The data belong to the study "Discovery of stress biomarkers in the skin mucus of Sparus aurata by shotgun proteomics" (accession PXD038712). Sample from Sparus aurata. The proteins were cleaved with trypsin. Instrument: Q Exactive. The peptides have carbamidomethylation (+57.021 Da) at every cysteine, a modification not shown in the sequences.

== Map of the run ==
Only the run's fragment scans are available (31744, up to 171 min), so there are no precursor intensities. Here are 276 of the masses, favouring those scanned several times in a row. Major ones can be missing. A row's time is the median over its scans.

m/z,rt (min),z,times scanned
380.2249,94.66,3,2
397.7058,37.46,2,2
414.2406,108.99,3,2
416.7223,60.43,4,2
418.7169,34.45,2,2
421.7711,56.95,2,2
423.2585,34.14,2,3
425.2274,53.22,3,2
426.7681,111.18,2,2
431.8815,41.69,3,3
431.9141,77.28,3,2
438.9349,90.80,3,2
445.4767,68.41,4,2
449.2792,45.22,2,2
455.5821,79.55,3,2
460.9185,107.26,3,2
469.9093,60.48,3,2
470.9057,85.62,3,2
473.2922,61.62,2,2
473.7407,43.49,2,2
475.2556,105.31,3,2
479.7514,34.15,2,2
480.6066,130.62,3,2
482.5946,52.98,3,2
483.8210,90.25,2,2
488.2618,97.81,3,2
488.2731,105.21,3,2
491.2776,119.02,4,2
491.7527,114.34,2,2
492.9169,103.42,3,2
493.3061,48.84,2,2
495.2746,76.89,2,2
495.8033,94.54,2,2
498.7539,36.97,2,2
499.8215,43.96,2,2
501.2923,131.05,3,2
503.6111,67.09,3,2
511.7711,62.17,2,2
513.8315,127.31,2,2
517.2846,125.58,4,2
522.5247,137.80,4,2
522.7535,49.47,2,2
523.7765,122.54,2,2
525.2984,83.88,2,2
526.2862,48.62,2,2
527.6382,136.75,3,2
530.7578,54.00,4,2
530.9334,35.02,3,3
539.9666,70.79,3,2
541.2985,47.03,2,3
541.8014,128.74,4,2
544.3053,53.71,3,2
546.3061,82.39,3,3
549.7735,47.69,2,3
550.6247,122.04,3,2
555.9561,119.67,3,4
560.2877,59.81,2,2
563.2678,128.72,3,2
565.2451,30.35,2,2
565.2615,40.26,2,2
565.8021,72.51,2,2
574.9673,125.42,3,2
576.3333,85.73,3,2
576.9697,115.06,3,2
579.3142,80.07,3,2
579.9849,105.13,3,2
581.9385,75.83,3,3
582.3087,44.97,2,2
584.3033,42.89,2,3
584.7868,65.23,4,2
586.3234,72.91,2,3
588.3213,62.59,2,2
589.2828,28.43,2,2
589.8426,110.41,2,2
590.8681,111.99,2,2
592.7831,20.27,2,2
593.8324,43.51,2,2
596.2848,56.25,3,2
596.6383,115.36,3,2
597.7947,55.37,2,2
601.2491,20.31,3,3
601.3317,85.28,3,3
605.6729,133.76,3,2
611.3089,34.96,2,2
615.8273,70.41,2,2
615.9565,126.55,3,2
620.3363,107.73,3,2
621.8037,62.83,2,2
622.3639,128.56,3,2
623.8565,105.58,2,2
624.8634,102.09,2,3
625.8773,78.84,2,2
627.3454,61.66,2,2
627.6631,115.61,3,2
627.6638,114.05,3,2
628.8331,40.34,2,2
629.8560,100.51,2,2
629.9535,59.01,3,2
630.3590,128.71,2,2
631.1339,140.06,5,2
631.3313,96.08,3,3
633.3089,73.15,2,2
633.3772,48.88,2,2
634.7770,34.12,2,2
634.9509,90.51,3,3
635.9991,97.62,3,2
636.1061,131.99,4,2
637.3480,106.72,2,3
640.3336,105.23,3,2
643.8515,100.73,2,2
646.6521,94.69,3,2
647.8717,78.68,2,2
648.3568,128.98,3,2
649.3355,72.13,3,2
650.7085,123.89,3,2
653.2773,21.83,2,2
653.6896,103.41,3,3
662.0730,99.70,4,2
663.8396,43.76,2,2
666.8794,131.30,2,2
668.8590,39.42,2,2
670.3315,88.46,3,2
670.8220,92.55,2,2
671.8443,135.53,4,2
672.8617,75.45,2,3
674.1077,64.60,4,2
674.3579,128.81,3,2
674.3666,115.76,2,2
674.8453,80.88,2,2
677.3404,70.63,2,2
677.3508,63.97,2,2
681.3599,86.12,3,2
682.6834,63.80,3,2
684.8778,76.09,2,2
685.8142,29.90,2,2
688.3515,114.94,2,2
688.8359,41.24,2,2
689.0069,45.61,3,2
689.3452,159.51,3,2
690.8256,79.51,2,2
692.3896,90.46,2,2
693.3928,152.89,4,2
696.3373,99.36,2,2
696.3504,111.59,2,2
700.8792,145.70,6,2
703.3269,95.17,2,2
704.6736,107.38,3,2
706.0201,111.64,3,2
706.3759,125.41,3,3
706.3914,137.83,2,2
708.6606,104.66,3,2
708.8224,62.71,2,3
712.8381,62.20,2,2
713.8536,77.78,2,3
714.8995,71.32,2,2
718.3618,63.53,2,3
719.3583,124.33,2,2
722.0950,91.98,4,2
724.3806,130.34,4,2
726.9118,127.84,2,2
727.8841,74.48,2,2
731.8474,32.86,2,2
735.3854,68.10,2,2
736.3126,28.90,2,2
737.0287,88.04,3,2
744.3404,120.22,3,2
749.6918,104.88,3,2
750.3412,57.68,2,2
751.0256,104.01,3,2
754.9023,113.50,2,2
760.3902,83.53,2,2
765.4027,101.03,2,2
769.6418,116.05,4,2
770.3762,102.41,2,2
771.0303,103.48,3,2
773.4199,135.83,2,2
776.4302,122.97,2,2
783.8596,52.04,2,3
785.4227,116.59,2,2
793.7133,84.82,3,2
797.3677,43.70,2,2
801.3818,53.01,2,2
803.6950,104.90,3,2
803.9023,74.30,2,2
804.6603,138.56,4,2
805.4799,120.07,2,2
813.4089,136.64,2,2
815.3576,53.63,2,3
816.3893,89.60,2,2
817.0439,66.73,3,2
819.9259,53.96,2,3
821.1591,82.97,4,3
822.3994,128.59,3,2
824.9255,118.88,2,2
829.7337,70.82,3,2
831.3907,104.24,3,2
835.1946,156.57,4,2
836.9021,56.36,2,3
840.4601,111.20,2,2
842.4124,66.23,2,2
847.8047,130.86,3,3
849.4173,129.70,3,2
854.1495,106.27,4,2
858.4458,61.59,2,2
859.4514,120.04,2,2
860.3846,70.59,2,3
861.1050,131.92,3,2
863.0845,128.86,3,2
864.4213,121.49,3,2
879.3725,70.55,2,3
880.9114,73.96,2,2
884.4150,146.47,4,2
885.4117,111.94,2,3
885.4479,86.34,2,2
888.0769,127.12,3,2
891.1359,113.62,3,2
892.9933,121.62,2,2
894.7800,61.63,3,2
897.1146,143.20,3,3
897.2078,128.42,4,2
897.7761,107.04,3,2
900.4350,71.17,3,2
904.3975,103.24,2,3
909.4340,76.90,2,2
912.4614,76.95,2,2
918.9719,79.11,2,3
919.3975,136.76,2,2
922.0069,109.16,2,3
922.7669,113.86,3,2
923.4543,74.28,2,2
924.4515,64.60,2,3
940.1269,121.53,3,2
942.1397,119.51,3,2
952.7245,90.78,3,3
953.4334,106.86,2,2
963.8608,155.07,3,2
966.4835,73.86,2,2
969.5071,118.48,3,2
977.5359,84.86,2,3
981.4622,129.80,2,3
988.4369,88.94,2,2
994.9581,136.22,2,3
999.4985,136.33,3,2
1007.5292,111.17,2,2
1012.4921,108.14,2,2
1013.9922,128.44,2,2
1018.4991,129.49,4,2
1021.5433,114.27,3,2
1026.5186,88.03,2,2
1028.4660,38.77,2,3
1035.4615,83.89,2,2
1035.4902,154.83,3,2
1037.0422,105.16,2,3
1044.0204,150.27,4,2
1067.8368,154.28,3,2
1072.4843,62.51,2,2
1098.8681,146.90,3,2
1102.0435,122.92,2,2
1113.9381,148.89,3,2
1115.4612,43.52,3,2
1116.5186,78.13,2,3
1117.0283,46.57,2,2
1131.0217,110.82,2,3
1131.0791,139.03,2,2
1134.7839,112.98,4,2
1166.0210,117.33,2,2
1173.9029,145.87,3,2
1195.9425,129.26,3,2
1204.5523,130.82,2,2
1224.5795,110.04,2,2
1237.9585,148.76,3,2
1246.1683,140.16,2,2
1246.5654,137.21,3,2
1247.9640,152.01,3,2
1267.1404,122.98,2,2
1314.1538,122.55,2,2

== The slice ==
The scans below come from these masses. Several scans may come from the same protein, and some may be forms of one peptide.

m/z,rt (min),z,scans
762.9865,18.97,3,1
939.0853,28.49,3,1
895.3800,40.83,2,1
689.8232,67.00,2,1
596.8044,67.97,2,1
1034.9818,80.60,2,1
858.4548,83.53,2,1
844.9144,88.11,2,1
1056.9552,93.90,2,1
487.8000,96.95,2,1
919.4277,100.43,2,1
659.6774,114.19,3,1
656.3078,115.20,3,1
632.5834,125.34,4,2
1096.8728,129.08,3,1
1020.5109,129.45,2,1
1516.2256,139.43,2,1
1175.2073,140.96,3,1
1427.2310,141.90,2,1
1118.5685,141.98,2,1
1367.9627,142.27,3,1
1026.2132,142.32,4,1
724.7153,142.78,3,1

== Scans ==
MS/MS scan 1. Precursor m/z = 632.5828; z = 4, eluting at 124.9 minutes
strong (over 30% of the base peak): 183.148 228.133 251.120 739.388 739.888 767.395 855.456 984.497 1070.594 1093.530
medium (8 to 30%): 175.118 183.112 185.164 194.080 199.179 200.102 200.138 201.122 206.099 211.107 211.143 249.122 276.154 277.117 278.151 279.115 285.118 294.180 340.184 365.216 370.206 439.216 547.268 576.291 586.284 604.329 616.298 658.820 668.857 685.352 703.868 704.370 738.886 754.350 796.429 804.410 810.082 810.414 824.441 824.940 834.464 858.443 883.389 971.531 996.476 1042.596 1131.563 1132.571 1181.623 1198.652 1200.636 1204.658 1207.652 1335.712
Fragment assignments:
m/z 294.180: y2
m/z 365.216: y3
m/z 183.112: y3^2
m/z 754.350: y7
m/z 883.389: y8
m/z 996.476: y9
m/z 1093.530: y10
m/z 547.268: y10^2
m/z 767.395: y20^3
m/z 810.082: y21^3
m/z 228.133: b2
m/z 1198.652: b10
m/z 211.107: b2-NH3
m/z 1181.623: b10-NH3
m/z 200.138: a2
m/z 340.184: internal PIE
m/z 810.414: y21^3 iso1
Top hit: VQSQERPLFLVHPIEGCTAAFK (0.90)
Protein: Fatty acid synthase (FASN, A0A671VHI1)

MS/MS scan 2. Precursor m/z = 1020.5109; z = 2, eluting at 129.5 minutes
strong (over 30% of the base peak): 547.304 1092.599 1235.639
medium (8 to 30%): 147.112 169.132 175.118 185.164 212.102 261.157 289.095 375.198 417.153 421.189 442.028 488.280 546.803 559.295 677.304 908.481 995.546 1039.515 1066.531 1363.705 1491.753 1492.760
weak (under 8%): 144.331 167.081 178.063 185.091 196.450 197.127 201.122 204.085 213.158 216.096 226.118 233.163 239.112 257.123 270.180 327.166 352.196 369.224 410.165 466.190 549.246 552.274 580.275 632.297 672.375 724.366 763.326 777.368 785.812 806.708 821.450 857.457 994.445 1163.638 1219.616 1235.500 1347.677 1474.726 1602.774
Fragment assignments:
m/z 175.118: y1
m/z 375.198: y3
m/z 488.280: y4
m/z 821.450: y7
m/z 908.481: y8
m/z 1039.515: y9
m/z 1235.639: y11
m/z 1363.705: y12
m/z 1491.753: y13
m/z 261.157: b2
m/z 421.189: b3
m/z 549.246: b4
m/z 677.304: b5
m/z 1474.726: y13-NH3
m/z 1602.774: y14-NH3
m/z 233.163: a2
m/z 417.153: internal CQQ
m/z 1492.760: y13 iso1
Top hit: FLCQQQPVMSSFVLAER (0.90)
Protein: Fatty acid synthase (FASN, A0A671VHI1)

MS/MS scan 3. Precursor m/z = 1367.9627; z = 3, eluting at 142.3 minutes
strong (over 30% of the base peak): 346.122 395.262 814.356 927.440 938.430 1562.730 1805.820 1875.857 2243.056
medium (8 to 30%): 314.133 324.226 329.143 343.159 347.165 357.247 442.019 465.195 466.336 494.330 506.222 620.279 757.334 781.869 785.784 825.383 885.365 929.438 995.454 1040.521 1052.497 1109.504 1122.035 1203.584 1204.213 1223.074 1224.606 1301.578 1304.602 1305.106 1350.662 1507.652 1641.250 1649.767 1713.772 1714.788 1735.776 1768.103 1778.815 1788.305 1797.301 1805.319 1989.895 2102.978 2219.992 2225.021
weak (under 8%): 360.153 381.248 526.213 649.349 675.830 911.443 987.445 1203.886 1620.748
Fragment assignments:
m/z 347.165: y3
m/z 620.279: y5
m/z 757.334: y6
m/z 814.356: y7
m/z 927.440: y8
m/z 1040.521: y9
m/z 1203.584: y10
m/z 1350.662: y11
m/z 675.830: y11^2
m/z 1562.730: y13
m/z 781.869: y13^2
m/z 1649.767: y14
m/z 825.383: y14^2
m/z 1778.815: y15
m/z 1875.857: y16
m/z 938.430: y16^2
m/z 1989.895: y17
m/z 995.454: y17^2
m/z 2102.978: y18
m/z 1109.504: y19^2
m/z 1223.074: y21^2
m/z 1304.602: y22^2
m/z 1641.250: y30^2
m/z 1805.319: y34^2
m/z 346.122: b3
m/z 314.133: internal PES
m/z 329.143: internal PSGS
m/z 343.159: internal NID
m/z 360.153: internal DFP
m/z 506.222: internal YNID
m/z 526.213: internal PESPD
m/z 1305.106: y22^2 iso1
m/z 1805.820: y34^2 iso1
Top hit: TEDFPSGSGGSNSATVYNIDINPESPDFYLIGHCIDGR (0.90)
Protein: Fatty acid synthase (FASN, A0A671VHI1)

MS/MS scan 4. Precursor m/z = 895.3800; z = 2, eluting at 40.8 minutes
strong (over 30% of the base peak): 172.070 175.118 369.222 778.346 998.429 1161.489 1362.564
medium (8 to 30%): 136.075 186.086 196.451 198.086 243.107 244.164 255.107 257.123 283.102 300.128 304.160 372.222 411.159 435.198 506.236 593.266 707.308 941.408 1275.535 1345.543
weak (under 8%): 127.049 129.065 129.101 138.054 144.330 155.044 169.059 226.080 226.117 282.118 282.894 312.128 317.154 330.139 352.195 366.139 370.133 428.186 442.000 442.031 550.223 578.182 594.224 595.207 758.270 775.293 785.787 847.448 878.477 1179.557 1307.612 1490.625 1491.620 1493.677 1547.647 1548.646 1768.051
Fragment assignments:
m/z 175.118: y1
m/z 304.160: y2
m/z 435.198: y3
m/z 506.236: y4
m/z 593.266: y5
m/z 707.308: y6
m/z 778.346: y7
m/z 941.408: y8
m/z 998.429: y9
m/z 1161.489: y10
m/z 1275.535: y11
m/z 1362.564: y12
m/z 1490.625: y13
m/z 1547.647: y14
m/z 172.070: b2
m/z 243.107: b3
m/z 300.128: b4
m/z 428.186: b5
m/z 1345.543: y12-NH3
m/z 155.044: b2-NH3
m/z 226.080: b3-NH3
m/z 282.118: b4-H2O
m/z 283.102: b4-NH3
m/z 411.159: b5-NH3
m/z 775.293: b8-NH3
m/z 129.065: internal AG
m/z 186.086: internal NA
m/z 257.123: internal AGQ
m/z 312.128: internal QSN-H2O
m/z 330.139: internal QSN
m/z 136.075: imm. Y
m/z 1491.620: y13 iso1
m/z 1548.646: y14 iso1
Top hit: GNAGQSNYGYANSAMER (0.99)
Protein: Fatty acid synthase (FASN, A0A671VHI1)

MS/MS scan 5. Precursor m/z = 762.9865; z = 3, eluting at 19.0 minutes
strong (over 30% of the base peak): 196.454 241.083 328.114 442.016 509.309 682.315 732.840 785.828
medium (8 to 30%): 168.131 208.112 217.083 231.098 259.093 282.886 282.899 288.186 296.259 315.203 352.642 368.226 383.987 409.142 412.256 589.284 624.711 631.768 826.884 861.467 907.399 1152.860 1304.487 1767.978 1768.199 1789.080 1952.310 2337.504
Fragment assignments:
m/z 315.203: y3
m/z 412.256: y4
m/z 509.309: y5
m/z 861.467: y8
m/z 589.284: y11^2
m/z 682.315: y13^2
m/z 732.840: y14^2
m/z 826.884: y16^2
m/z 259.093: b2
m/z 241.083: b2-H2O
m/z 328.114: b3-H2O
m/z 231.098: a2
m/z 217.083: internal ES
Top hit: EESECSTTADSDNTNHPPPAK (0.90)
Protein: Zinc finger protein 574 (znf574, A0A671W9J5)

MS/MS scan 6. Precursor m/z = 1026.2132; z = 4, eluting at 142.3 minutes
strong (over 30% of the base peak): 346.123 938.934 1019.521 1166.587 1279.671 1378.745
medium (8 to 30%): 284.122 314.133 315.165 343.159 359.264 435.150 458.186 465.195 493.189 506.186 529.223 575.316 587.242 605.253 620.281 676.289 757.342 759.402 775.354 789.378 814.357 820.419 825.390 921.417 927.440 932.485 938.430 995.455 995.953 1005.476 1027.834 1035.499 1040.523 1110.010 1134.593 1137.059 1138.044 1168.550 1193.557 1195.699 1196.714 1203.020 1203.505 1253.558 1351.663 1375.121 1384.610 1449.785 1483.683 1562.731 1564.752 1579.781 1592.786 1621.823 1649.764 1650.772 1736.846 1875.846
Same neutral mass as scan 3, at another charge and at about the same time. The peaks in common include scan 3's y8, y9, y13, y14, y14^2, y16, y16^2 and y17^2.
Fragment assignments:
m/z 620.281: y5
m/z 757.342: y6
m/z 814.357: y7
m/z 927.440: y8
m/z 1040.523: y9
m/z 1562.731: y13
m/z 1649.764: y14
m/z 825.390: y14^2
m/z 1875.846: y16
m/z 938.430: y16^2
m/z 995.455: y17^2
m/z 1483.683: y26^2
m/z 346.123: b3
m/z 493.189: b4
m/z 465.195: a4
m/z 314.133: internal PES
m/z 343.159: internal NID
m/z 938.934: y16^2 iso1
m/z 995.953: y17^2 iso1
m/z 1650.772: y14 iso1
Top hit: TEDFPSGSGGSNSATVYNIDINPESPDFYLIGHCIDGR (0.90)
Protein: Fatty acid synthase (FASN, A0A671VHI1)

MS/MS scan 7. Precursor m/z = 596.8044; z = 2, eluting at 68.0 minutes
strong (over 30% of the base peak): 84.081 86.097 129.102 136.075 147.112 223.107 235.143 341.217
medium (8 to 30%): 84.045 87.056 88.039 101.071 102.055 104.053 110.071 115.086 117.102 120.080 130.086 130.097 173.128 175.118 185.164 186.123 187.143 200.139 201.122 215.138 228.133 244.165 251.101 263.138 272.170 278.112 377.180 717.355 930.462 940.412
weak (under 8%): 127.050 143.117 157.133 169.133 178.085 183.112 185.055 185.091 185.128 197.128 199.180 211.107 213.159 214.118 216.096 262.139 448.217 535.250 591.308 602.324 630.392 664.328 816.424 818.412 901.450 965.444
Fragment assignments:
m/z 147.112: y1
m/z 244.165: y2
m/z 341.217: y3
m/z 602.324: y5
m/z 717.355: y6
m/z 816.424: y7
m/z 930.462: y8
m/z 263.138: b2
m/z 377.180: b3
m/z 129.102: y1-H2O
m/z 130.086: y1-NH3
m/z 235.143: a2
m/z 84.081: imm. K-NH3
m/z 87.056: imm. N
m/z 88.039: imm. D
m/z 120.080: imm. F
m/z 136.075: imm. Y
Top hit: VYNVDFNPPK (0.99)
Protein: GTP:AMP phosphotransferase AK3, mitochondrial (AK3, A0A671W9J9)

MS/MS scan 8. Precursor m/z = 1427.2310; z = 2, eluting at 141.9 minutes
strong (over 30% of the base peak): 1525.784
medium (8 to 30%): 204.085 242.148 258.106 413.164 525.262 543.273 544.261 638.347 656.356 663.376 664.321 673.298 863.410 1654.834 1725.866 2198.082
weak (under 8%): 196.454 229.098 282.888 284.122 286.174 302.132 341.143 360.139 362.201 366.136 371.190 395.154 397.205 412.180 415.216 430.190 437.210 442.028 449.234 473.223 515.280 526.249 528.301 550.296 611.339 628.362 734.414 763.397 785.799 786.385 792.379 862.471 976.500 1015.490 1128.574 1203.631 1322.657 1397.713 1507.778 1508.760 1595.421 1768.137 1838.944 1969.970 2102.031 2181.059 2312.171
Fragment assignments:
m/z 362.201: y4
m/z 449.234: y5
m/z 664.321: y7
m/z 792.379: y8
m/z 863.410: y9
m/z 976.500: y10
m/z 1203.631: y12
m/z 1525.784: y15
m/z 763.397: y15^2
m/z 1654.834: y16
m/z 1725.866: y17
m/z 1838.944: y18
m/z 1969.970: y19
m/z 2198.082: y21
m/z 242.148: b2
m/z 371.190: b3
m/z 543.273: b5
m/z 656.356: b6
m/z 1015.490: b9
m/z 1128.574: b10
m/z 1507.778: y15-H2O
m/z 1508.760: y15-NH3
m/z 2181.059: y21-NH3
m/z 525.262: b5-H2O
m/z 526.249: b5-NH3
m/z 638.347: b6-H2O
m/z 515.280: a5
m/z 628.362: a6
m/z 229.098: internal PM
m/z 258.106: internal QE
m/z 284.122: internal ETA-H2O
m/z 286.174: internal TAL
m/z 302.132: internal ETA
m/z 360.139: internal PMM
m/z 415.216: internal ETAL
m/z 430.190: internal QETA
m/z 437.210: internal PPQN
m/z 473.223: internal LPMM
m/z 544.261: internal PMMLA
m/z 550.296: internal PPQNL
m/z 663.376: internal PPQNLI
m/z 673.298: internal PMMLAE
Top hit: IQETALPMMLAEPPQNLIAQSQSGTGK (0.99)
Protein: RNA helicase (DDX19B, A0A671WUJ4)

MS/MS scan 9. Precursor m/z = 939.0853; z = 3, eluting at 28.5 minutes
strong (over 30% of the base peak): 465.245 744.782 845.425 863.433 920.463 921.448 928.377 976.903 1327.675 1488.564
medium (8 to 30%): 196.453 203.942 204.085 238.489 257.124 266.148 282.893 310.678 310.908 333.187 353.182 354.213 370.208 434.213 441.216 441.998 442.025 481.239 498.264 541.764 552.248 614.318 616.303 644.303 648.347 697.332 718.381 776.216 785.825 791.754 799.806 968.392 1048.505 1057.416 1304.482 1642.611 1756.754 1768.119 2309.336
Fragment assignments:
m/z 928.377: y9
m/z 1057.416: y10
m/z 1304.482: y12
m/z 1488.564: y14
m/z 744.782: y14^2
m/z 976.903: y19^2
m/z 648.347: b6
m/z 863.433: b8
m/z 1327.675: b13
m/z 799.806: y15-H2O^2
m/z 968.392: y19-NH3^2
m/z 434.213: b4-H2O
m/z 845.425: b8-H2O
m/z 266.148: internal PPA
m/z 465.245: internal PPAAQ
Top hit: LHSNPVSQPPAAQPSSCESSCASSSSR (0.60)
Protein: Syntaxin-17 (STX17, A0A671UJ75), if the peptide is right

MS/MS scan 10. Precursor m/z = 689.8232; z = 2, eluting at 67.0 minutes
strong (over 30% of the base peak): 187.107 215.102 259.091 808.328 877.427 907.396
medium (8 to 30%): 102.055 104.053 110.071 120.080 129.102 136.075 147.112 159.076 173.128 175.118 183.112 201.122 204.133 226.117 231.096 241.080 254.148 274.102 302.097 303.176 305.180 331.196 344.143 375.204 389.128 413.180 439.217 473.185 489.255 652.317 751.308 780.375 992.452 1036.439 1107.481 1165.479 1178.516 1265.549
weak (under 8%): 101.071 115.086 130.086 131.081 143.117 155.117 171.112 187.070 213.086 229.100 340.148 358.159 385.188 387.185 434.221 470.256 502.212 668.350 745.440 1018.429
Fragment assignments:
m/z 175.118: y1
m/z 303.176: y2
m/z 489.255: y3
m/z 652.317: y4
m/z 780.375: y5
m/z 877.427: y6
m/z 439.217: y6^2
m/z 992.452: y7
m/z 1107.481: y8
m/z 1178.516: y9
m/z 201.122: b2
m/z 387.185: b4
m/z 502.212: b5
m/z 183.112: b2-H2O
m/z 254.148: b3-H2O
m/z 173.128: a2
m/z 302.097: internal ADD
m/z 101.071: imm. Q
m/z 136.075: imm. Y
Top hit: VTADDPQYWQR (0.99)
Protein: MHC class I alpha antigen (Spau-UAA, Q38LF7)

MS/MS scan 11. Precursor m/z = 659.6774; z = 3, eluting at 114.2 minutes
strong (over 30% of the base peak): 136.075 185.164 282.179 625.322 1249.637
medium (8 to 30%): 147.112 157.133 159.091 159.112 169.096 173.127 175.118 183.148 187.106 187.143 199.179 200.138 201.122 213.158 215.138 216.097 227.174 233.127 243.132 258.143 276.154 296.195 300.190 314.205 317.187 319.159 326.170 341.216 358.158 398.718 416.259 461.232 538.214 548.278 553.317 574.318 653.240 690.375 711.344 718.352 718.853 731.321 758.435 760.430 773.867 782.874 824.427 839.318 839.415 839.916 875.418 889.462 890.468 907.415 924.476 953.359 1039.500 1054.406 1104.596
Fragment assignments:
m/z 175.118: y1
m/z 416.259: y3
m/z 553.317: y4
m/z 690.375: y5
m/z 924.476: y7
m/z 1039.500: y8
m/z 1249.637: y10
m/z 625.322: y10^2
m/z 718.352: y12^2
m/z 782.874: y13^2
m/z 839.415: y14^2
m/z 187.106: b2
m/z 300.190: b3
m/z 773.867: y13-H2O^2
m/z 169.096: b2-H2O
m/z 282.179: b3-H2O
m/z 159.112: a2
m/z 296.195: internal SIL-H2O
m/z 314.205: internal SIL
m/z 326.170: internal PLD
m/z 358.158: internal LED
m/z 718.853: y12^2 iso1
m/z 839.916: y14^2 iso1
Top hit: VSILEDAPLDSFHHQIR (0.99)
Protein: Fatty acid synthase (FASN, A0A671VHI1)

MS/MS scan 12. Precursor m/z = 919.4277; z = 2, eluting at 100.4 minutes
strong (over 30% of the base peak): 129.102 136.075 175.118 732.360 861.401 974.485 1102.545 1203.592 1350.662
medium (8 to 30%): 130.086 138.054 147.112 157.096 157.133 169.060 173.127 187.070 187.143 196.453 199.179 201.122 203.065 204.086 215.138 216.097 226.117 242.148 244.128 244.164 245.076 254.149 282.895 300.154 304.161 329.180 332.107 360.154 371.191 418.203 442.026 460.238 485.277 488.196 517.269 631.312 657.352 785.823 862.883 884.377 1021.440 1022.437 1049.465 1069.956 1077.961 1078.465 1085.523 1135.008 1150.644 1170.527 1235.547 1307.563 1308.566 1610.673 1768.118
Fragment assignments:
m/z 175.118: y1
m/z 304.161: y2
m/z 418.203: y3
m/z 517.269: y4
m/z 631.312: y5
m/z 732.360: y6
m/z 861.401: y7
m/z 974.485: y8
m/z 1102.545: y9
m/z 1203.592: y10
m/z 1350.662: y11
m/z 157.096: b2
m/z 244.128: b3
m/z 488.196: b5
m/z 1085.523: y9-NH3
m/z 226.117: b3-H2O
m/z 129.102: a2
m/z 203.065: internal SD
m/z 216.097: internal TN
m/z 242.148: internal QL
m/z 245.076: internal DE
m/z 332.107: internal SDE
m/z 371.191: internal QLE
Top hit: GVSDEFTQLETNVNER (0.99)
Protein: Microtubule actin crosslinking factor 1 (MACF1, A0A671XCI9)

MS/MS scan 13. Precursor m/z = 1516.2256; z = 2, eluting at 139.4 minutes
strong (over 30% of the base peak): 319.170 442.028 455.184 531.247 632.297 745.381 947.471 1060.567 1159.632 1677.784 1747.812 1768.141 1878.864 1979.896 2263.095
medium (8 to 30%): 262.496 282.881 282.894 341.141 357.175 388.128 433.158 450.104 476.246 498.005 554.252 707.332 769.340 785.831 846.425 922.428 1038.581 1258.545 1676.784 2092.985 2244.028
Fragment assignments:
m/z 319.170: y3
m/z 531.247: y5
m/z 632.297: y6
m/z 745.381: y7
m/z 846.425: y8
m/z 947.471: y9
m/z 1060.567: y10
m/z 1159.632: y11
m/z 1676.784: y15
m/z 1747.812: y16
m/z 1878.864: y17
m/z 1979.896: y18
m/z 2092.985: y19
m/z 2263.095: y21
m/z 769.340: b7
m/z 922.428: b9-NH3
m/z 341.141: internal NPE
m/z 455.184: internal NPEN
m/z 554.252: internal PENNV
m/z 1677.784: y15 iso1
Top hit: TNPENNVGLITMANNCEVLTTLTPDSGR (0.99)
Protein: a variant or close relative of 26S proteasome non-ATPase regulatory subunit 4 (PSMD4, A0A2R2YUM6)

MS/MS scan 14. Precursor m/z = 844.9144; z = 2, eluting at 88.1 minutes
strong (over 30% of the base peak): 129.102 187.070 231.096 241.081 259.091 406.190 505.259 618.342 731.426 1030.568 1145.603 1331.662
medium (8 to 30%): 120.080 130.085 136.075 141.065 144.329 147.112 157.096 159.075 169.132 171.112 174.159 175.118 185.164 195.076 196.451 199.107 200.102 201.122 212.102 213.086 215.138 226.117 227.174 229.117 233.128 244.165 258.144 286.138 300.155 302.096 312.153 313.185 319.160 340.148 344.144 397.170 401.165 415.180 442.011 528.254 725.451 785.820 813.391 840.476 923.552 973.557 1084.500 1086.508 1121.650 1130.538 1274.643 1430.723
Fragment assignments:
m/z 147.112: y1
m/z 319.160: y3
m/z 406.190: y4
m/z 505.259: y5
m/z 618.342: y6
m/z 731.426: y7
m/z 973.557: y9
m/z 1030.568: y10
m/z 1145.603: y11
m/z 1274.643: y12
m/z 1331.662: y13
m/z 1430.723: y14
m/z 259.091: b2
m/z 415.180: b4
m/z 129.102: y1-H2O
m/z 130.085: y1-NH3
m/z 241.081: b2-H2O
m/z 340.148: b3-H2O
m/z 397.170: b4-H2O
m/z 231.096: a2
m/z 157.096: internal VG
m/z 159.075: internal GE-CO
m/z 187.070: internal GE
m/z 201.122: internal EV-CO
m/z 227.174: internal II
m/z 229.117: internal EV
m/z 286.138: internal EVG
m/z 300.155: internal GEI
m/z 302.096: internal GED
m/z 401.165: internal VGED
Top hit: EEVGEDGEIILVSGDK (0.99)
Protein: Carnitine deficiency-associated gene expressed in ventricle 3 (CDV3, A0A671XH40)
Probable second peptide in the scan: RQDQPGQTDDLASPTPTPLASLPK (3+), giving y2 244.165, b4 528.254, y7 725.451, y9 923.552, y11 1121.650

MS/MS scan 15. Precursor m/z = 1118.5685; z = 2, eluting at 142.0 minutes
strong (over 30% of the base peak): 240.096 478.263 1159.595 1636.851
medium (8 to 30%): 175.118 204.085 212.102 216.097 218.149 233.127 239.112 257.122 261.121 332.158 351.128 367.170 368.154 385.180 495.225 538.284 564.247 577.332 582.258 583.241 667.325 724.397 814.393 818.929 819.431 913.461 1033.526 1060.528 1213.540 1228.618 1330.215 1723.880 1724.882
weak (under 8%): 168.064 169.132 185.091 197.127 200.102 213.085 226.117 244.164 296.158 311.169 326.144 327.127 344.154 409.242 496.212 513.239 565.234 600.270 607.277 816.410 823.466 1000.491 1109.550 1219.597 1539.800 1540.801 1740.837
Fragment assignments:
m/z 218.149: y2
m/z 478.263: y4
m/z 577.332: y5
m/z 724.397: y6
m/z 823.466: y7
m/z 1228.618: y10
m/z 1539.800: y13
m/z 1636.851: y14
m/z 818.929: y14^2
m/z 1723.880: y15
m/z 257.122: b2
m/z 385.180: b3
m/z 513.239: b4
m/z 600.270: b5
m/z 239.112: b2-H2O
m/z 240.096: b2-NH3
m/z 367.170: b3-H2O
m/z 368.154: b3-NH3
m/z 495.225: b4-H2O
m/z 496.212: b4-NH3
m/z 582.258: b5-H2O
m/z 583.241: b5-NH3
m/z 1740.837: b15-H2O
m/z 1109.550: prec-H2O^2
m/z 169.132: internal VP-CO
m/z 185.091: internal SP
m/z 197.127: internal VP
m/z 216.097: internal QS
m/z 233.127: internal PY-CO
m/z 261.121: internal PY
m/z 296.158: internal PPT
m/z 326.144: internal QQS-H2O
m/z 332.158: internal PYA
m/z 344.154: internal QQS
m/z 409.242: internal PPTL
m/z 538.284: internal PPTLE
m/z 667.325: internal PPTLEE
m/z 819.431: y14^2 iso1
m/z 1540.801: y13 iso1
m/z 1724.882: y15 iso1
Top hit: QQQQSPPTLEEFVFVPYAK (0.99)
Protein: Fatty acid synthase (FASN, A0A671VHI1)

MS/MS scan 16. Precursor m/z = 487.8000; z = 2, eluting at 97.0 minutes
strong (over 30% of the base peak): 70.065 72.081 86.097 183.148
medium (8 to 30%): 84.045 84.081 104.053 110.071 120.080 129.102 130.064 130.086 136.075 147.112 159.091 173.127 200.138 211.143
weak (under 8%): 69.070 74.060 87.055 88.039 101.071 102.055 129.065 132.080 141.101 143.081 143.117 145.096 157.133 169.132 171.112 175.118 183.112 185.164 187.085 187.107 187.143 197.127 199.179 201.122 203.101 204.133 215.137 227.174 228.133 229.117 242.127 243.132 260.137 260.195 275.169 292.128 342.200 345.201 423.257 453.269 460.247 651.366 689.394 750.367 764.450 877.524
Fragment assignments:
m/z 147.112: y1
m/z 260.195: y2
m/z 423.257: y3
m/z 651.366: y5
m/z 764.450: y6
m/z 211.143: b2
m/z 453.269: b4
m/z 129.102: y1-H2O
m/z 130.086: y1-NH3
m/z 183.148: a2
m/z 199.179: internal IL-CO
m/z 201.122: internal EV-CO
m/z 215.137: internal LE-CO
m/z 227.174: internal IL
m/z 229.117: internal EV
m/z 243.132: internal LE
m/z 342.200: internal LEV
m/z 70.065: imm. P
m/z 72.081: imm. V
m/z 84.045: imm. E-H2O
m/z 84.081: imm. K-NH3
m/z 86.097: imm. L/I
m/z 102.055: imm. E
m/z 136.075: imm. Y
Top hit: PILEVYLK (0.90) or ELVPLYLK (0.05)
Protein: Rapunzel (rpz, A0A671W1X8)

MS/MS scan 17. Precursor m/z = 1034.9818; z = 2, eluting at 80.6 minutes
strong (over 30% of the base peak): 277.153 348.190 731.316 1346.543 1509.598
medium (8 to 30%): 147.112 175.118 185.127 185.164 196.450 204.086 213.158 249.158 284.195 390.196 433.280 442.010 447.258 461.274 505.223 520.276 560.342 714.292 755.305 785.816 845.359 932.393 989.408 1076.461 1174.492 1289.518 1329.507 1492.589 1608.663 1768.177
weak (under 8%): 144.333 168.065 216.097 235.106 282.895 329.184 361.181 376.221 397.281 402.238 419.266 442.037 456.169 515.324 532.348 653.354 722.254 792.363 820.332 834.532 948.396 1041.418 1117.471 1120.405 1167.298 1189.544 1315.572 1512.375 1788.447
Fragment assignments:
m/z 147.112: y1
m/z 390.196: y3
m/z 505.223: y4
m/z 731.316: y6
m/z 845.359: y7
m/z 932.393: y8
m/z 989.408: y9
m/z 1117.471: y10
m/z 1174.492: y11
m/z 1289.518: y12
m/z 1346.543: y13
m/z 1509.598: y14
m/z 755.305: y14^2
m/z 1608.663: y15
m/z 277.153: b2
m/z 348.190: b3
m/z 461.274: b4
m/z 560.342: b5
m/z 714.292: y6-NH3
m/z 1329.507: y13-NH3
m/z 249.158: a2
m/z 433.280: a4
m/z 532.348: a5
m/z 185.127: internal AL
m/z 185.164: internal LV-CO
m/z 213.158: internal LV
m/z 235.106: internal YA
m/z 284.195: internal ALV
m/z 376.221: internal LVY
m/z 447.258: internal YALV
m/z 456.169: internal NPED
Top hit: LYALVYGDGQGSNPEDNEK (0.99)
Protein: Tetratricopeptide repeat protein 27 (TTC27, A0A671V743)

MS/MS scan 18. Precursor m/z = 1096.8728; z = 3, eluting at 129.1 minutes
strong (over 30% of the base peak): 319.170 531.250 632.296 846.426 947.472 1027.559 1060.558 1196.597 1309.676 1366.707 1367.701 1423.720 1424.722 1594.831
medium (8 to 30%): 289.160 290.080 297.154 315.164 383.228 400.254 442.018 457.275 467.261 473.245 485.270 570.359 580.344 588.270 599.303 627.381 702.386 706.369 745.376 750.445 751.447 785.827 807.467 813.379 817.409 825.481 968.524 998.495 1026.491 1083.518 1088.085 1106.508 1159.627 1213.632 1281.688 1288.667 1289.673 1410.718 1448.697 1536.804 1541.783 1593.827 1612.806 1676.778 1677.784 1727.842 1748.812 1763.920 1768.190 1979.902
Against scan 13, this peptide measures about 257.16 Da heavier. The peaks in common include scan 13's y6, y7, y8, y9, y10, y11, y15 and y18. Moved by the same mass: scan 13's b7 to 1026.491 (b9 here).
Fragment assignments:
m/z 319.170: y3
m/z 531.250: y5
m/z 632.296: y6
m/z 745.376: y7
m/z 846.426: y8
m/z 947.472: y9
m/z 1060.558: y10
m/z 1159.627: y11
m/z 1288.667: y12
m/z 1448.697: y13
m/z 1676.778: y15
m/z 1979.902: y18
m/z 473.245: b4
m/z 813.379: b7
m/z 1026.491: b9
m/z 1083.518: b10
m/z 1196.597: b11
m/z 1309.676: b12
m/z 1410.718: b13
m/z 1612.806: b15
m/z 1106.508: b20-NH3^2
m/z 998.495: a9
m/z 1281.688: a12
m/z 290.080: internal CE
m/z 1289.673: y12 iso1
m/z 1677.784: y15 iso1
Top hit: TRTNPENNVGLITMANNCEVLTTLTPDSGR (0.99)
Protein: a variant or close relative of 26S proteasome non-ATPase regulatory subunit 4 (PSMD4, A0A2R2YUM6)
Probable second peptide in the scan: GLSGIGLGLGPGGQPIDATQLNR (2+), giving y2 289.160, b4 315.164, b6 485.270, y6 702.386, y7 817.409, b10 825.481, y13 1366.707, y14 1423.720, y15 1536.804, y16 1593.827, y18 1763.920

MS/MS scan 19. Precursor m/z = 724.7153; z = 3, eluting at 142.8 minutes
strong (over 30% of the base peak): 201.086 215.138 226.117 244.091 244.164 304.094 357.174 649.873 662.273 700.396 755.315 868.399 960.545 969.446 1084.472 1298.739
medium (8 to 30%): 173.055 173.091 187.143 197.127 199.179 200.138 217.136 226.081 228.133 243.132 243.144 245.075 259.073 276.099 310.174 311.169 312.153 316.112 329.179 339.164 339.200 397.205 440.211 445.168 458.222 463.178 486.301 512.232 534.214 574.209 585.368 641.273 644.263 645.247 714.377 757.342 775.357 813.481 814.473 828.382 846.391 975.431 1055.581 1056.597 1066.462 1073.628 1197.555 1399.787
Fragment assignments:
m/z 244.164: y2
m/z 486.301: y4
m/z 585.368: y5
m/z 700.396: y6
m/z 813.481: y7
m/z 960.545: y8
m/z 1073.628: y9
m/z 1298.739: y11
m/z 649.873: y11^2
m/z 1399.787: y12
m/z 173.055: b2
m/z 304.094: b3
m/z 1056.597: y9-NH3
m/z 276.099: a3
m/z 311.169: internal NLT-H2O
m/z 329.179: internal NLT
m/z 339.164: internal LEN-H2O
m/z 339.200: internal PQL
m/z 357.174: internal LEN
m/z 458.222: internal ENLT
m/z 714.377: internal PQLFLD
Top hit: DGMLENLTPQLFLDVNKPK (0.99)
Protein: Fatty acid synthase (FASN, A0A671VHI1)
Probable second peptide in the scan: QAFDEAIAELDTLNEDSYK (3+), giving y2 310.174, y3 397.205, y4 512.232, y5 641.273, b6 662.273, y6 755.315, b7 775.357, b8 846.391, y7 868.399, y8 969.446, b9 975.431, y9 1084.472, y10 1197.555

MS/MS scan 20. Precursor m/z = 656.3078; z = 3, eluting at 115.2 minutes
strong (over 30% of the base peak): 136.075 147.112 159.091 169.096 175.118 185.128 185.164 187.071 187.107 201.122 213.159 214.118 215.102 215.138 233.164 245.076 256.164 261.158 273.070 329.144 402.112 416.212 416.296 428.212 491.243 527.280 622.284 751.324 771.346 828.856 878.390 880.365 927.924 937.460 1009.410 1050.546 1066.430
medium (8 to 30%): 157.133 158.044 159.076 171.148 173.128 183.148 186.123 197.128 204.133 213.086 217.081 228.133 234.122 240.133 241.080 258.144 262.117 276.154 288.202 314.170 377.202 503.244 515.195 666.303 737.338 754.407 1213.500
Fragment assignments:
m/z 147.112: y1
m/z 276.154: y2
m/z 377.202: y3
m/z 491.243: y4
m/z 622.284: y5
m/z 751.324: y6
m/z 880.365: y7
m/z 1009.410: y8
m/z 1066.430: y9
m/z 1213.500: y10
m/z 214.118: b2
m/z 428.212: b4
m/z 527.280: b5
m/z 754.407: b7
m/z 258.144: y2-H2O
m/z 186.123: a2
m/z 314.170: internal VDV
m/z 329.144: internal NVD
Top hit: VNVDVINFGEEEMNTEK (0.99)
Protein: 26S proteasome non-ATPase regulatory subunit 4 (PSMD4, A0A2R2YUM6)

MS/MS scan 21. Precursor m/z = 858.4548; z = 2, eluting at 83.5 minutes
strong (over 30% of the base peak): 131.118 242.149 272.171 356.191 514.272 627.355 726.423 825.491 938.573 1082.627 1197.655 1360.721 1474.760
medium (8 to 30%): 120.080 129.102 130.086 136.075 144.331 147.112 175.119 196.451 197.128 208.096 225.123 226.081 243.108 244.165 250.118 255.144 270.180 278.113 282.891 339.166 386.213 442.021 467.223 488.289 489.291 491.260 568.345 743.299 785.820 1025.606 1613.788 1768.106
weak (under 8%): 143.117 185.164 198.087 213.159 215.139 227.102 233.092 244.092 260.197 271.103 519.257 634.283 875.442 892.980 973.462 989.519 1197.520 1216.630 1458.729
Fragment assignments:
m/z 175.119: y1
m/z 272.171: y2
m/z 386.213: y3
m/z 514.272: y4
m/z 627.355: y5
m/z 726.423: y6
m/z 825.491: y7
m/z 938.573: y8
m/z 1025.606: y9
m/z 1082.627: y10
m/z 1197.655: y11
m/z 1360.721: y12
m/z 1474.760: y13
m/z 242.149: b2
m/z 356.191: b3
m/z 519.257: b4
m/z 634.283: b5
m/z 255.144: y2-NH3
m/z 225.123: b2-NH3
m/z 339.166: b3-NH3
m/z 973.462: b9-NH3
m/z 491.260: a4
m/z 185.164: internal IV-CO
m/z 213.159: internal IV
m/z 243.108: internal QN
m/z 250.118: internal NY-CO
m/z 278.113: internal NY
m/z 136.075: imm. Y
Top hit: LQNYDGSIVVIQNPR (0.99)
Protein: Cell adhesion molecule 4 (CADM4, A0A671WR42)

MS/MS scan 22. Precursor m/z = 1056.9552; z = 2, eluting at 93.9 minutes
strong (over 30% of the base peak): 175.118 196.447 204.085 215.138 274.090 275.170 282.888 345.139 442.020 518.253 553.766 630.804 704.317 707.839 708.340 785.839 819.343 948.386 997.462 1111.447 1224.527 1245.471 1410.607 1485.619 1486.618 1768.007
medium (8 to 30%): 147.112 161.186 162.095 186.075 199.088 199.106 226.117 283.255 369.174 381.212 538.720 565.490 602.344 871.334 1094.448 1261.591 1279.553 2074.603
Fragment assignments: none
Top hit: none found

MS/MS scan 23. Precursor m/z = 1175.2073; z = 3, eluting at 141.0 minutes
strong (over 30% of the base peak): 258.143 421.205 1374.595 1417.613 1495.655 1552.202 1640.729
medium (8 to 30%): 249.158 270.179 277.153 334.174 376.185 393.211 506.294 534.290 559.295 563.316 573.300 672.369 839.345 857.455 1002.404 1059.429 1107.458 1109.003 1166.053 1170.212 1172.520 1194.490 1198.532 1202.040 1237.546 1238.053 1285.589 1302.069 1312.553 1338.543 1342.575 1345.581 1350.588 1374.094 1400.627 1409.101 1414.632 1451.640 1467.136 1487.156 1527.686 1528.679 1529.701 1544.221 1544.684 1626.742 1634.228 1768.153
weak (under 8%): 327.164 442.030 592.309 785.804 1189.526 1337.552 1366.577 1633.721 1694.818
Fragment assignments:
m/z 839.345: y7
m/z 1002.404: y8
m/z 1059.429: y9
m/z 1172.520: y10
m/z 1285.589: y11
m/z 1414.632: y12
m/z 1640.729: y14
m/z 1109.003: y19^2
m/z 1202.040: y21^2
m/z 1237.546: y22^2
m/z 1302.069: y23^2
m/z 1345.581: y24^2
m/z 1374.094: y25^2
m/z 1417.613: y26^2
m/z 1467.136: y27^2
m/z 1495.655: y28^2
m/z 1552.202: y29^2
m/z 1633.721: y30^2
m/z 258.143: b3
m/z 421.205: b4
m/z 534.290: b5
m/z 1409.101: y26-NH3^2
m/z 1487.156: y28-NH3^2
m/z 573.300: b6-H2O
m/z 672.369: b7-H2O
m/z 393.211: a4
m/z 506.294: a5
m/z 249.158: internal YI-CO
m/z 270.179: internal IGV
m/z 277.153: internal YI
m/z 334.174: internal YIG
m/z 1238.053: y22^2 iso1
m/z 1374.595: y25^2 iso1
m/z 1634.228: y30^2 iso1
Top hit: TGVYIGVSGSEAGEAFSRDPEELLGYSMTGCQR (0.99)
Protein: Fatty acid synthase (FASN, A0A671VHI1)

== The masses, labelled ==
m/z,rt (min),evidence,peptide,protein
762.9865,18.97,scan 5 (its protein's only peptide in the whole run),EESECSTTADSDNTNHPPPAK,znf574 (rests on one peptide)
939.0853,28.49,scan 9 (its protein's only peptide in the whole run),LHSNPVSQPPAAQPSSCESSCASSSSR (uncertain),"STX17, if the peptide is right (rests on one peptide)"
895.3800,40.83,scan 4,GNAGQSNYGYANSAMER,FASN
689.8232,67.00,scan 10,VTADDPQYWQR,Spau-UAA
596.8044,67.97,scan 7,VYNVDFNPPK,AK3
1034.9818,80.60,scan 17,LYALVYGDGQGSNPEDNEK,TTC27
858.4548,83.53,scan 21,LQNYDGSIVVIQNPR,CADM4
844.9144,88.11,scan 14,EEVGEDGEIILVSGDK,CDV3
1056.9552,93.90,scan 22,unlabelled,-
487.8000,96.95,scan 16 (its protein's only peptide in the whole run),PILEVYLK,rpz (rests on one peptide)
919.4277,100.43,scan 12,GVSDEFTQLETNVNER,MACF1
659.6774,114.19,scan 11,VSILEDAPLDSFHHQIR,FASN
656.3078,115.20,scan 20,VNVDVINFGEEEMNTEK,PSMD4
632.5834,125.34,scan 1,VQSQERPLFLVHPIEGCTAAFK,FASN
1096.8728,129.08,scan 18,TRTNPENNVGLITMANNCEVLTTLTPDSGR,a variant or close relative of PSMD4
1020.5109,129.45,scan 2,FLCQQQPVMSSFVLAER,FASN
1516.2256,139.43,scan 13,TNPENNVGLITMANNCEVLTTLTPDSGR,a variant or close relative of PSMD4
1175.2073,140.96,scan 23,TGVYIGVSGSEAGEAFSRDPEELLGYSMTGCQR,FASN
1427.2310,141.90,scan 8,IQETALPMMLAEPPQNLIAQSQSGTGK,DDX19B
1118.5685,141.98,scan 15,QQQQSPPTLEEFVFVPYAK,FASN
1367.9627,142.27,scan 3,TEDFPSGSGGSNSATVYNIDINPESPDFYLIGHCIDGR,FASN
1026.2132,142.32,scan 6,TEDFPSGSGGSNSATVYNIDINPESPDFYLIGHCIDGR,FASN
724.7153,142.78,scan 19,DGMLENLTPQLFLDVNKPK,FASN

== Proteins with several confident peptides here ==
- Scans 1, 2, 3, 4, 6, 11, 15, 19 and 23: 8 peptides of Fatty acid synthase (FASN, A0A671VHI1). These scans cover residues 105-137, 847-884, 959-975, 1110-1128, 1986-2004, 2036-2052, 2107-2123 and 2242-2263 of its 2513 residues.
- Scans 13, 18 and 20: 3 peptides of 26S proteasome non-ATPase regulatory subunit 4 (PSMD4, A0A2R2YUM6) or of its close relatives.